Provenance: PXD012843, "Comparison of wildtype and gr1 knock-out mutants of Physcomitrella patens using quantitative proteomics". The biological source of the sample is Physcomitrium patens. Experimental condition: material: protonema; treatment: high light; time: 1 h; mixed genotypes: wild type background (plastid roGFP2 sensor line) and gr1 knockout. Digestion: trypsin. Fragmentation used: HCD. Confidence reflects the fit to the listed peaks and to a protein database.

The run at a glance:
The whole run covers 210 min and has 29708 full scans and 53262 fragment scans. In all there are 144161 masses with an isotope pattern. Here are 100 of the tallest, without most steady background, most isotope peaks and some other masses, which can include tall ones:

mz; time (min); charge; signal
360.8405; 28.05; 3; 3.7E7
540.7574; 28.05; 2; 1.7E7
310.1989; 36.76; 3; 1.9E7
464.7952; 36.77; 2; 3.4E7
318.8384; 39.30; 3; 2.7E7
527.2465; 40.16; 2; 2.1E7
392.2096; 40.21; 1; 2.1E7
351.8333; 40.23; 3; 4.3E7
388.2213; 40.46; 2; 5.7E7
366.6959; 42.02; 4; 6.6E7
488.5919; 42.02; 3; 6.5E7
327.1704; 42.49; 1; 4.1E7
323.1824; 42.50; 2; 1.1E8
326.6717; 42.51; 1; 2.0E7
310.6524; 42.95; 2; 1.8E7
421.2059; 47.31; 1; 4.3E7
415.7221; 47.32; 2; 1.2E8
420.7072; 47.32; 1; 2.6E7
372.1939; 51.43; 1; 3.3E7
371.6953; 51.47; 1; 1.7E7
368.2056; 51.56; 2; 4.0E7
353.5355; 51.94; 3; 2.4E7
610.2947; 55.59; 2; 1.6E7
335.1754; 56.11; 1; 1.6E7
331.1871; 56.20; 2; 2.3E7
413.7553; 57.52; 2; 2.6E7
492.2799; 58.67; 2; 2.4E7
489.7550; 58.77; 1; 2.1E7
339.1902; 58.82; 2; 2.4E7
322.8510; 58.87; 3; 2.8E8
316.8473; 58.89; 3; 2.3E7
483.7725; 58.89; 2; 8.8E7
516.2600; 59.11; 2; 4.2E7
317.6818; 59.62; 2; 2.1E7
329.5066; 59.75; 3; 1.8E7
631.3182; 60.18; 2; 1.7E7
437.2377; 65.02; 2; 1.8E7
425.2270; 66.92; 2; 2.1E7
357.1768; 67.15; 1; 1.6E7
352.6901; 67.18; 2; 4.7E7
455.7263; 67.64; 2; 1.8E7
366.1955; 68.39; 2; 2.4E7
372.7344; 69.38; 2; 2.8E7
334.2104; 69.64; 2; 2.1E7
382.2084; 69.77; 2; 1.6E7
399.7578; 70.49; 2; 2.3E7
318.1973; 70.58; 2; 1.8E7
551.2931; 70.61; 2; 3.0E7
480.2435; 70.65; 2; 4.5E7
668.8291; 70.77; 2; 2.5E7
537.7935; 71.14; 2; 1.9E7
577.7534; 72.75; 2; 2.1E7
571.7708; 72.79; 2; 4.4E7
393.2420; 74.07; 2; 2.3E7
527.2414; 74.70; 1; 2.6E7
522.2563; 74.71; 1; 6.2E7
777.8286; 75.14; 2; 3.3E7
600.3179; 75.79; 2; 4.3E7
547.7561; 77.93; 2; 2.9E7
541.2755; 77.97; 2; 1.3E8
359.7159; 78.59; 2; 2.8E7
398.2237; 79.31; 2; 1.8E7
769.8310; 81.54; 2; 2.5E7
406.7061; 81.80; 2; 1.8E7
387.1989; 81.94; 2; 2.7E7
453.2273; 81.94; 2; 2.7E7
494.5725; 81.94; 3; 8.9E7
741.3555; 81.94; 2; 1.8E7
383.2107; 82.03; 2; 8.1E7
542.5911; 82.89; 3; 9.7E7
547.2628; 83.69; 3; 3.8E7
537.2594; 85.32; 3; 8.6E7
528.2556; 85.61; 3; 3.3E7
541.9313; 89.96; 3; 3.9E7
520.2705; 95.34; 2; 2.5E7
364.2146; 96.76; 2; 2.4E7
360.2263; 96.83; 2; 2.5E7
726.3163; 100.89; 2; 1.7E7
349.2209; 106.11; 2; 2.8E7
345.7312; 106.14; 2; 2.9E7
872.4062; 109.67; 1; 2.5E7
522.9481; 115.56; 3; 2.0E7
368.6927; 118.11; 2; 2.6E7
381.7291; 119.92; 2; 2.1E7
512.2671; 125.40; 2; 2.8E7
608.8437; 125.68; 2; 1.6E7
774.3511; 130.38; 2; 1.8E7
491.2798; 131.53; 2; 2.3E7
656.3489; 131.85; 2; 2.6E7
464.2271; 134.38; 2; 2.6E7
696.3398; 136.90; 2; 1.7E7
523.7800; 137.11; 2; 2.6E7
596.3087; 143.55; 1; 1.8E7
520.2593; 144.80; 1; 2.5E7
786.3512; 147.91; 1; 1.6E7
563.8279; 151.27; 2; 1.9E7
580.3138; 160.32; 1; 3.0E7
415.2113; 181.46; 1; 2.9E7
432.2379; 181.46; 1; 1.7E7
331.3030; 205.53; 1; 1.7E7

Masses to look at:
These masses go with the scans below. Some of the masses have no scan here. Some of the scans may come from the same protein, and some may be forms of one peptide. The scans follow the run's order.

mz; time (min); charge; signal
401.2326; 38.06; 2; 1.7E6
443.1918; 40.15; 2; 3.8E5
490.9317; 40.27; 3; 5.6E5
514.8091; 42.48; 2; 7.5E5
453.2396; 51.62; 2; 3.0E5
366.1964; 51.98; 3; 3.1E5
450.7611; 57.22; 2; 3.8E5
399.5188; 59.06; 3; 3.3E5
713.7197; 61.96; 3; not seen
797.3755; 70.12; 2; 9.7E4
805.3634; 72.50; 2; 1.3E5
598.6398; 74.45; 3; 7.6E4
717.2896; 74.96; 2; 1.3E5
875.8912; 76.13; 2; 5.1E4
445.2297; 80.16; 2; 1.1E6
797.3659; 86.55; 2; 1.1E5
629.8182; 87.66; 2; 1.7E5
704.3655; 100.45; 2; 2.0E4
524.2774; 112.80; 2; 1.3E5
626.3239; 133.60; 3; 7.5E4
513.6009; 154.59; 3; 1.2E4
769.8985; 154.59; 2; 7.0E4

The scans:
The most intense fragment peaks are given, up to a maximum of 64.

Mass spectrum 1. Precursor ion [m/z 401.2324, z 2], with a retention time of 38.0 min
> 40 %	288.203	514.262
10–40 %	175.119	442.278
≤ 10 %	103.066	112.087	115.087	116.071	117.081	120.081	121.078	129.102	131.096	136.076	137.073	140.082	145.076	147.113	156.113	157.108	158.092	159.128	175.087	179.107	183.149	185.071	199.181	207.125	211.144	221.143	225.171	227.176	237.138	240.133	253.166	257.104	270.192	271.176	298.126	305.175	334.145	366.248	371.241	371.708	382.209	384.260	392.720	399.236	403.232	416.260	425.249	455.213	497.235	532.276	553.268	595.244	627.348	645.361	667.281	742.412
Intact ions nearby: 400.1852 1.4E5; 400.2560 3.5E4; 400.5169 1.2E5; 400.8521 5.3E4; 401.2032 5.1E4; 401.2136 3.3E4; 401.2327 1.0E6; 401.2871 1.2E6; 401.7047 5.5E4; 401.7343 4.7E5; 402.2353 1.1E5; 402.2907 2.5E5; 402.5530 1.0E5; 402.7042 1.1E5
Possible peptides:
  KQAADLR, probability 75%
  other, probability 25%
Peak labels: 175.119 is y1 | 288.203 is y2 | 403.232 is y3 | 399.236 is b4 | 514.262 is b5 | 627.348 is b6 | 157.108 is y1-H2O | 158.092 is y1-NH3 | 270.192 is y2-H2O | 271.176 is y2-NH3 | 240.133 is b2-NH3 | 382.209 is b4-NH3 | 497.235 is b5-NH3 | 305.175 is b6-H2O²⁺ | 371.241 is a4 | 392.720 is parent-NH3²⁺ | 112.087 is imm R-NH3

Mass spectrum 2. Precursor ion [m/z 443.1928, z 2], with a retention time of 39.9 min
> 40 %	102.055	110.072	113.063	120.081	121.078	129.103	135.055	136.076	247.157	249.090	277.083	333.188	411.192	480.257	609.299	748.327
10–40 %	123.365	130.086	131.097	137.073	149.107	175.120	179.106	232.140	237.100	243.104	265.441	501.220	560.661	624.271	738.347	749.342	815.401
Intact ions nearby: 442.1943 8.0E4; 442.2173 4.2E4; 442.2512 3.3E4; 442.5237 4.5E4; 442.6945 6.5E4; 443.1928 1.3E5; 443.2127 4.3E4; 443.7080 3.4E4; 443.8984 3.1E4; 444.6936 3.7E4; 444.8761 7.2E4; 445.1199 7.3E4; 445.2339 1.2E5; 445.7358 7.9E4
Possible peptides:
  M(ox)EEFTGR, probability 99%
Peak labels: 175.120 is y1 | 232.140 is y2 | 333.188 is y3 | 480.257 is y4 | 609.299 is y5 | 738.347 is y6 | 277.083 is b2 | 249.090 is a2 | 411.192 is parent-CH4SO²⁺ | 102.055 is imm E | 120.081 is imm F

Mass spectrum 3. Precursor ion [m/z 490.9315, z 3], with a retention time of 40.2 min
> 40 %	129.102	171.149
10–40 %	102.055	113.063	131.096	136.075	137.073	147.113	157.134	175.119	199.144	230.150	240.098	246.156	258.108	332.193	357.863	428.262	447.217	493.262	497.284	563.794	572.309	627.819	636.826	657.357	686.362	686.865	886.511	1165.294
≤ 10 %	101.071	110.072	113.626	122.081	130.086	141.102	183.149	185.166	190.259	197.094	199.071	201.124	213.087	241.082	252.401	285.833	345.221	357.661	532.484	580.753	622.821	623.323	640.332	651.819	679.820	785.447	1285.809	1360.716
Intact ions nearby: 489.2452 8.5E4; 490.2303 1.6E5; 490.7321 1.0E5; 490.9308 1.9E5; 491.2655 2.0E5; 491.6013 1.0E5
Possible peptides:
  VVEQETKPIDGQK, probability 99%
Peak labels: 147.113 is y1 | 332.193 is y3 | 447.217 is y4 | 657.357 is y6 | 785.447 is y7 | 886.511 is y8 | 572.309 is y10²⁺ | 636.826 is y11²⁺ | 686.362 is y12²⁺ | 199.144 is b2 | 129.102 is y1-H2O | 130.086 is y1-NH3 | 640.332 is y6-NH3 | 563.794 is y10-NH3²⁺ | 627.819 is y11-H2O²⁺ | 171.149 is a2 | 101.071 is imm Q | 102.055 is imm E | 686.865 is y12²⁺ 13C

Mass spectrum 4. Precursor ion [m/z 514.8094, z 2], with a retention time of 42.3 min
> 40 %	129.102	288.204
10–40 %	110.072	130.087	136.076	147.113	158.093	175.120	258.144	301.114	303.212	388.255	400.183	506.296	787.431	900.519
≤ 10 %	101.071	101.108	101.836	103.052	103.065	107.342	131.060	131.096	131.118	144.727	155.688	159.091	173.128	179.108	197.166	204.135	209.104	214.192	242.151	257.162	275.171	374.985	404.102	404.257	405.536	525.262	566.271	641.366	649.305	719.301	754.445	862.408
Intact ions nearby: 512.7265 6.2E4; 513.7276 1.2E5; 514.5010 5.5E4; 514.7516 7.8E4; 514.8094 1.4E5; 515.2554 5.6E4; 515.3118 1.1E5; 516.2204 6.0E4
Possible peptides:
  KIDNAVLQK, probability 99%
Peak labels: 147.113 is y1 | 275.171 is y2 | 388.255 is y3 | 787.431 is y7 | 900.519 is y8 | 641.366 is b6 | 754.445 is b7 | 129.102 is y1-H2O | 130.087 is y1-NH3 | 257.162 is y2-H2O | 258.144 is y2-NH3 | 525.262 is b5-NH3 | 101.108 is a1 | 214.192 is a2 | 506.296 is parent-NH3²⁺ | 301.114 is internal DNA | 400.183 is internal DNAV | 101.071 is imm Q

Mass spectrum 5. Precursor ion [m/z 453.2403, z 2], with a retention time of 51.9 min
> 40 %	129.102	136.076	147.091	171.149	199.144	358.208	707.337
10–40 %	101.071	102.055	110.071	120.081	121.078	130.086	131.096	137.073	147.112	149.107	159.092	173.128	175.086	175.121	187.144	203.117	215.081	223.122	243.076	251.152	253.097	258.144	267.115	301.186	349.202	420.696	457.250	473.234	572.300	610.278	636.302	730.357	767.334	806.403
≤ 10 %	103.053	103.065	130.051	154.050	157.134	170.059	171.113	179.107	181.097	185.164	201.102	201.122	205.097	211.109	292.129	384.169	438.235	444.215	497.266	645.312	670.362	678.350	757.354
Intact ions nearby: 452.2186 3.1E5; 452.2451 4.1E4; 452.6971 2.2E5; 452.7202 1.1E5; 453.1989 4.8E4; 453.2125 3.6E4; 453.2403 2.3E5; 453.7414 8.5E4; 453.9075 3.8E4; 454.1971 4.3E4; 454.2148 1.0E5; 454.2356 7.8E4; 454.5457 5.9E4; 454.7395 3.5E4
Possible peptides:
  VVAYDGPGK, probability 99%
Peak labels: 147.112 is y1 | 301.186 is y3 | 358.208 is y4 | 473.234 is y5 | 636.302 is y6 | 707.337 is y7 | 806.403 is y8 | 199.144 is b2 | 129.102 is y1-H2O | 130.086 is y1-NH3 | 171.149 is a2 | 136.076 is imm Y

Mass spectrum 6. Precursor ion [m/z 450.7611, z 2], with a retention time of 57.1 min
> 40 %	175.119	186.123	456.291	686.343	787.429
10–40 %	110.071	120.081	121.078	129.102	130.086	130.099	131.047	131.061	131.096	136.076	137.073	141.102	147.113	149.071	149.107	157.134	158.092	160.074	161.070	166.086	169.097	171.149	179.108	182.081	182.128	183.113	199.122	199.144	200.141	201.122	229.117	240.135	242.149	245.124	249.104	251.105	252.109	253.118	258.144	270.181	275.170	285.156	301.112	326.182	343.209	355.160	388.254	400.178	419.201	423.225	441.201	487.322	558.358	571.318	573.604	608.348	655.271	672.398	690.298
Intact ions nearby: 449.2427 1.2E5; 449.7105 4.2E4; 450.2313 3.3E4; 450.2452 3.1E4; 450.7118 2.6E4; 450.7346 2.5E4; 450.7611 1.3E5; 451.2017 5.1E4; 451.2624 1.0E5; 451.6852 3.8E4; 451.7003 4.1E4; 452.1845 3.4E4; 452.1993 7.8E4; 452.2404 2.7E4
Relative to scan 4, this peptide measures about 128.10 Da lighter. The peaks in common include that scan's y1, y2, y3 and y7.
Possible peptides:
  IDNAVLQK, probability 99%
Peak labels: 147.113 is y1 | 275.170 is y2 | 388.254 is y3 | 487.322 is y4 | 558.358 is y5 | 672.398 is y6 | 787.429 is y7 | 229.117 is b2 | 129.102 is y1-H2O | 130.086 is y1-NH3 | 258.144 is y2-NH3 | 201.122 is a2 | 285.156 is internal NAV | 301.112 is internal DNA | 400.178 is internal DNAV

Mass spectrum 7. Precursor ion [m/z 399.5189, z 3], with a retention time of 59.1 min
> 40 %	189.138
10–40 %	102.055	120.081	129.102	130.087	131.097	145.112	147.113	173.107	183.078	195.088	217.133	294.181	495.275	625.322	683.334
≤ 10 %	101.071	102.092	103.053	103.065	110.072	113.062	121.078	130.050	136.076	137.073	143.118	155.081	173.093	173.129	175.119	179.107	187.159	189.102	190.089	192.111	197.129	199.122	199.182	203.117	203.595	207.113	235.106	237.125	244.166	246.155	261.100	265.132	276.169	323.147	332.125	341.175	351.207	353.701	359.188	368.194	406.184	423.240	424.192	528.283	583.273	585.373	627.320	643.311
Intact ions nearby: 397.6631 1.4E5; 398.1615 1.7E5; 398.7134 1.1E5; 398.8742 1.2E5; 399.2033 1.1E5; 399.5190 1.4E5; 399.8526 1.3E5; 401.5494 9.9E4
Possible peptides:
  GHQTEDSFFK selected as M+1, probability 99%
Peak labels: 147.113 is y1 | 294.181 is y2 | 528.283 is y4 | 643.311 is y5 | 195.088 is b2 | 323.147 is b3 | 424.192 is b4 | 129.102 is y1-H2O | 130.087 is y1-NH3 | 276.169 is y2-H2O | 423.240 is y3-H2O | 406.184 is b4-H2O | 203.595 is b4-H2O²⁺ | 101.071 is imm Q | 102.055 is imm E | 110.072 is imm H | 120.081 is imm F

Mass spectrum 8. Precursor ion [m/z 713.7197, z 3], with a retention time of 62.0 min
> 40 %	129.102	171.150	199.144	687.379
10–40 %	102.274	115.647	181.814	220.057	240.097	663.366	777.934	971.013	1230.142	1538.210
Possible peptides:
  VVEQETKPIDGQKPGTSGLR, probability 60%
  other, probability 40%
Peak labels: 687.379 is y7 | 663.366 is y13²⁺ | 777.934 is y15²⁺ | 971.013 is y18²⁺ | 199.144 is b2 | 171.150 is a2

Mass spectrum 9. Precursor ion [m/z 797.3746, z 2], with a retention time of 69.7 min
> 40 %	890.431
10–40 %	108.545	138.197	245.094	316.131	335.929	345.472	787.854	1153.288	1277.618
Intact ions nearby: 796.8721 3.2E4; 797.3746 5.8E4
Possible peptides:
  M(ox)PASQTAPASEYAPR selected as M+1, probability 60%
  other, probability 40%
Peak labels: 890.431 is y8 | 1277.618 is y12 | 245.094 is b2 | 316.131 is b3 | 787.854 is parent-H2O²⁺

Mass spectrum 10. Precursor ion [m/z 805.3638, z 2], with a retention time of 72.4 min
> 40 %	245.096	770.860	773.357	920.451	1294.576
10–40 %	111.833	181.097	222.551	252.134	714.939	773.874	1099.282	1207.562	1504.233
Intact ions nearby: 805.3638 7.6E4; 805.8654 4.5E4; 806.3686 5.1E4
Possible peptides:
  M(ox)PASDTAPTSEYAPR, probability 90%
Peak labels: 920.451 is y8 | 1207.562 is y11 | 1294.576 is y12 | 245.096 is b2 | 181.097 is b2-CH4SO | 252.134 is b3-CH4SO | 773.357 is parent-CH4SO²⁺

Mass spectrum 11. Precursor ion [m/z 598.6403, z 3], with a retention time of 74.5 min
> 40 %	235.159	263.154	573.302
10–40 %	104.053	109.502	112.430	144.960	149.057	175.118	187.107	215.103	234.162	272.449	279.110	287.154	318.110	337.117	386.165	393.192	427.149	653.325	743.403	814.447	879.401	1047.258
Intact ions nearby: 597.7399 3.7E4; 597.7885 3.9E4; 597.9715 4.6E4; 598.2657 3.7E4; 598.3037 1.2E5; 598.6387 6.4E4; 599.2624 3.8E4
Possible peptides:
  AAAEQHEAAVAGLPATER selected as M+2, probability 90%
Peak labels: 175.118 is y1 | 573.302 is y5 | 287.154 is y5²⁺ | 743.403 is y7 | 814.447 is y8 | 879.401 is b9

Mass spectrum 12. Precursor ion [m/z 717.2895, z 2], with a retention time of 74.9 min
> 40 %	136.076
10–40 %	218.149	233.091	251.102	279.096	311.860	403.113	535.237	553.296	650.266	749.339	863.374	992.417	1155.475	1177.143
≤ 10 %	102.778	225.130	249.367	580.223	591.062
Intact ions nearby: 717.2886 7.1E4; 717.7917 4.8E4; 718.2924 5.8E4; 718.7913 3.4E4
Possible peptides:
  YDYENVDSDDAK, probability 99%
Peak labels: 218.149 is y2 | 535.237 is y5 | 650.266 is y6 | 749.339 is y7 | 863.374 is y8 | 992.417 is y9 | 1155.475 is y10 | 279.096 is b2 | 251.102 is a2 | 136.076 is imm Y

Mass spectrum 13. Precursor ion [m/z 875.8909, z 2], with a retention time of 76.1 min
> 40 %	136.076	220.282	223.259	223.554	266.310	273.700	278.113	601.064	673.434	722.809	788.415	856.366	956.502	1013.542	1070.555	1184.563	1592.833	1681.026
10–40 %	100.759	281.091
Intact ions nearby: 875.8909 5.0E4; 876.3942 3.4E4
Possible peptides:
  YNC(cam)ENGGPAPESLTNK, probability 90%
Peak labels: 788.415 is y7 | 956.502 is y9 | 1013.542 is y10 | 1070.555 is y11 | 278.113 is b2 | 136.076 is imm Y

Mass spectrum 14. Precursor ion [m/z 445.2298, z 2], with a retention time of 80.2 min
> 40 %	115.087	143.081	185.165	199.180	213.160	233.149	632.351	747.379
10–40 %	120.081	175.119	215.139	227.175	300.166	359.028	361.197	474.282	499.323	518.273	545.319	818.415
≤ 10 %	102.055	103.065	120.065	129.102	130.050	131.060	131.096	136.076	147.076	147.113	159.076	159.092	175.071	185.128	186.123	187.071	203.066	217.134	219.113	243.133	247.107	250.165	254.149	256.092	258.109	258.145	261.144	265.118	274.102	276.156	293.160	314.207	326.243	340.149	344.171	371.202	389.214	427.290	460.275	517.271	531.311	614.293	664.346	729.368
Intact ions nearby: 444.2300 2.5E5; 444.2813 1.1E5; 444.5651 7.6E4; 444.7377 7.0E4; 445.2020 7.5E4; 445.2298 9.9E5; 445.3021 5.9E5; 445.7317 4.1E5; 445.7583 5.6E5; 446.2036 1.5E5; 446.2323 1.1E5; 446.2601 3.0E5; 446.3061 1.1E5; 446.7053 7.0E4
Possible peptides:
  AADSALWR, probability 99%
Peak labels: 175.119 is y1 | 361.197 is y2 | 474.282 is y3 | 545.319 is y4 | 632.351 is y5 | 747.379 is y6 | 818.415 is y7 | 143.081 is b2 | 258.109 is b3 | 344.171 is y2-NH3 | 729.368 is y6-H2O | 115.087 is a2 | 256.092 is internal ADS-H2O | 274.102 is internal ADS | 159.092 is imm W

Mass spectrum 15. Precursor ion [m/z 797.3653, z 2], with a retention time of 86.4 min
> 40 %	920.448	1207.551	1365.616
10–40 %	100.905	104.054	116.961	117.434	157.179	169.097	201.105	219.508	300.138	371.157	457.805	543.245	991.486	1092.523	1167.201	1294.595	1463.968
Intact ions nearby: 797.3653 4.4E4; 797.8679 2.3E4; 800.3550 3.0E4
Compared with scan 10, this peptide measures about 16.00 Da lighter. Shared peaks include scan 10's y8, y11 and y12.
Possible peptides:
  MPASDTAPTSEYAPR, probability 90%
Peak labels: 920.448 is y8 | 991.486 is y9 | 1092.523 is y10 | 1207.551 is y11 | 1294.595 is y12 | 1365.616 is y13 | 300.138 is b3 | 201.105 is a2 | 169.097 is internal PA | 371.157 is internal PASD | 543.245 is internal PASDTA | 104.054 is imm M

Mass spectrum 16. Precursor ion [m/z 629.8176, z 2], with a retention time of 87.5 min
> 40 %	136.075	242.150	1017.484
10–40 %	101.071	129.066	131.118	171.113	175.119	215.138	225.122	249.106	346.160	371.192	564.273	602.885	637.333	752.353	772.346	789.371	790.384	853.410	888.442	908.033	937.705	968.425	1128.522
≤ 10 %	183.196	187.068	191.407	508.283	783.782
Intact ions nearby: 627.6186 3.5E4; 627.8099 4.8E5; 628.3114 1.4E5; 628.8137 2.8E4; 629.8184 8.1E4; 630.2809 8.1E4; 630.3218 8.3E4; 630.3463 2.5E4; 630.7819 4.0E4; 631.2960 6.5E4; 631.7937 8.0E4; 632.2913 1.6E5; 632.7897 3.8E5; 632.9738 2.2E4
Possible peptides:
  LQEVQDELER, probability 90%
Peak labels: 175.119 is y1 | 789.371 is y6 | 888.442 is y7 | 1017.484 is y8 | 242.150 is b2 | 371.192 is b3 | 772.346 is y6-NH3 | 1128.522 is y9-NH3 | 564.273 is y9-H2O²⁺ | 225.122 is b2-NH3 | 101.071 is imm Q

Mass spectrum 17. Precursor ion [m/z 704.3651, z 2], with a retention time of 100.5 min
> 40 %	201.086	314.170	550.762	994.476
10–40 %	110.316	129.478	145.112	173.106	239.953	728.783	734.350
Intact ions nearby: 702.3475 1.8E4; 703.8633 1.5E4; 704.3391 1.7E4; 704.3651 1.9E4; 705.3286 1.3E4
Possible peptides:
  AEIVPYESSVNAK selected as M+1, probability 85%
  other, probability 15%
Peak labels: 994.476 is y9 | 201.086 is b2 | 314.170 is b3

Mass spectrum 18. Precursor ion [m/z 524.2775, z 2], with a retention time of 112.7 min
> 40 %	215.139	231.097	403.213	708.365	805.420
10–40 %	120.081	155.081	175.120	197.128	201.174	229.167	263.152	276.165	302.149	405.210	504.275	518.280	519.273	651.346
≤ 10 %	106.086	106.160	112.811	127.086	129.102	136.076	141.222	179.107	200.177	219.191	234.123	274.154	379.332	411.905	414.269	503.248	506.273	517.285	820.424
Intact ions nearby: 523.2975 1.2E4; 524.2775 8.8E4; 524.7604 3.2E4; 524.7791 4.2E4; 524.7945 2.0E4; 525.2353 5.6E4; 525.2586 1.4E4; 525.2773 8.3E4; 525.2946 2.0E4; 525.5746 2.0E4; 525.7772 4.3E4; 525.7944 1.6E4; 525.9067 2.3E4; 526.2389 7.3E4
Possible peptides:
  ELPGFVETR, probability 99%
Peak labels: 175.120 is y1 | 276.165 is y2 | 405.210 is y3 | 504.275 is y4 | 651.346 is y5 | 708.365 is y6 | 805.420 is y7 | 403.213 is y7²⁺ | 215.139 is a2 | 127.086 is internal PG-CO | 155.081 is internal PG | 231.097 is internal ET | 302.149 is internal PGF | 120.081 is imm F

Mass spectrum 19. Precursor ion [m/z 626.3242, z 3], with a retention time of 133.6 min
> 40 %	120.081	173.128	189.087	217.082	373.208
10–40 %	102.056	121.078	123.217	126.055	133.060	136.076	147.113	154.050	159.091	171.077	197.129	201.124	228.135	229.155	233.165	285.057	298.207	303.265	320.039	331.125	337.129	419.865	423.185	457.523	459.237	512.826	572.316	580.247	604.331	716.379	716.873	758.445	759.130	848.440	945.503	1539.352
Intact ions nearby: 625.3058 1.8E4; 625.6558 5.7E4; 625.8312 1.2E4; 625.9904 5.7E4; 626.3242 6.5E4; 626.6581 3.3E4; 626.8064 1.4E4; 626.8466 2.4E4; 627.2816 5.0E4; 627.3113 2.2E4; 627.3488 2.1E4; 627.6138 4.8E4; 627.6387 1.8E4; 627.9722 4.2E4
Possible peptides: unknown

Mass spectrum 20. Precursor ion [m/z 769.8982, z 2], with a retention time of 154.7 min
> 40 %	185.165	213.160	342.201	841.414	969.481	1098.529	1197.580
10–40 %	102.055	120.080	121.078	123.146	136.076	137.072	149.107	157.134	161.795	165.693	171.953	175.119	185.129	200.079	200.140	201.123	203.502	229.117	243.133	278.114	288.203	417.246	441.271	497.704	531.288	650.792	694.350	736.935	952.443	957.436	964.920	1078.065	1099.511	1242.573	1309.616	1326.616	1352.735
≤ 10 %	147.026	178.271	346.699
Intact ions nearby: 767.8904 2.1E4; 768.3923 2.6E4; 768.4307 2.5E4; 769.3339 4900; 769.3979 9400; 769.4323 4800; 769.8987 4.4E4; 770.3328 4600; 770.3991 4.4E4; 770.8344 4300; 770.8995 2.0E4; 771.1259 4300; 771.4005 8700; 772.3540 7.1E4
Possible peptides:
  VLEVEQFYNEIR, probability 99%
Peak labels: 175.119 is y1 | 288.203 is y2 | 417.246 is y3 | 531.288 is y4 | 694.350 is y5 | 841.414 is y6 | 969.481 is y7 | 1098.529 is y8 | 1197.580 is y9 | 1326.616 is y10 | 213.160 is b2 | 342.201 is b3 | 441.271 is b4 | 952.443 is y7-NH3 | 1309.616 is y10-NH3 | 185.165 is a2 | 201.123 is internal EV-CO | 229.117 is internal EV | 243.133 is internal LE | 278.114 is internal YN | 102.055 is imm E | 120.080 is imm F | 136.076 is imm Y

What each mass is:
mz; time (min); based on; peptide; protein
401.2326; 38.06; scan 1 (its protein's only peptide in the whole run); KQAADLR (uncertain); Uncharacterized protein (A0A2K1IAZ5), if the peptide is right (rests on one peptide)
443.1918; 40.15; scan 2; M(ox)EEFTGR; phosphoglucomutase (alpha-D-glucose-1,6-bisphosphate-dependent) (A9RE43)
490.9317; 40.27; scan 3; VVEQETKPIDGQK; a variant or close relative of phosphoglucomutase (alpha-D-glucose-1,6-bisphosphate-dependent) (A9RE43)
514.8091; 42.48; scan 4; KIDNAVLQK; Reticulon-like protein (A0A2K1KW69)
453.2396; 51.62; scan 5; VVAYDGPGK; NAD-dependent epimerase/dehydratase domain-containing protein (A0A7I4AQC6)
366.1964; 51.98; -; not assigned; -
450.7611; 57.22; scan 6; IDNAVLQK; Reticulon-like protein (A0A2K1KW69)
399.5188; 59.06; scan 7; GHQTEDSFFK selected as M+1; Nucleosome assembly protein family (A0A7I4BJT6)
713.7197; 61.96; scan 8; VVEQETKPIDGQKPGTSGLR (uncertain); a variant or close relative of phosphoglucomutase (alpha-D-glucose-1,6-bisphosphate-dependent) (A9RE43), if the peptide is right
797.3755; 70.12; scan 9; M(ox)PASQTAPASEYAPR selected as M+1 (uncertain); Reticulon-like protein (A0A2K1KW69), if the peptide is right
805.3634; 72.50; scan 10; M(ox)PASDTAPTSEYAPR; a variant or close relative of Reticulon-like protein (A0A2K1KW69)
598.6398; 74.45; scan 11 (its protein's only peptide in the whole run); AAAEQHEAAVAGLPATER selected as M+2; Uncharacterized protein (A0A7I4A098) (rests on one peptide)
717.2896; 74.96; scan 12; YDYENVDSDDAK; phosphoglucomutase (alpha-D-glucose-1,6-bisphosphate-dependent) (A9RE43)
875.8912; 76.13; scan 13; YNC(cam)ENGGPAPESLTNK; phosphoglucomutase (alpha-D-glucose-1,6-bisphosphate-dependent) (A9RE43)
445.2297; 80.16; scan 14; AADSALWR; Reticulon-like protein (A0A2K1KW69)
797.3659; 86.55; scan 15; MPASDTAPTSEYAPR; a variant or close relative of Reticulon-like protein (A0A2K1KW69)
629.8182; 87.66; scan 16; LQEVQDELER; Nucleosome assembly protein family (A0A7I4BJT6)
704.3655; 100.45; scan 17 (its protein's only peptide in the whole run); AEIVPYESSVNAK selected as M+1; Metalloenzyme domain-containing protein (A9S3E7) (rests on one peptide)
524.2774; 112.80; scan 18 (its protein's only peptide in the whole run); ELPGFVETR; Uncharacterized protein (A0A7I4A098) (rests on one peptide)
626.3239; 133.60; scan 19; not assigned; -
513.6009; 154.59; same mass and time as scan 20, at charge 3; VLEVEQFYNEIR; Nucleosome assembly protein family (A0A7I4BJT6)
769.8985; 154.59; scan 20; VLEVEQFYNEIR; Nucleosome assembly protein family (A0A7I4BJT6)

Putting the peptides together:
- Scans 2, 3, 12 and 13: 4 peptides of phosphoglucomutase (alpha-D-glucose-1,6-bisphosphate-dependent) (LOC112293410, A9RE43) or of its close relatives. Scan 8 may belong here too.
- Scans 4, 6, 10, 14 and 15: 4 peptides of Reticulon-like protein (LOC112280554, A0A2K1KW69) or of its close relatives. Scan 9 may belong here too.
- Scans 7, 16 and 20: 3 peptides of Nucleosome assembly protein family (LOC112295532, A0A7I4BJT6). These scans cover residues 28-37, 46-57 and 173-182 of its 264 residues.
- Scans 11 and 18: 2 peptides of Uncharacterized protein (LOC112287880, A0A7I4A098). These scans cover residues 127-135 and 581-598 of its 908 residues.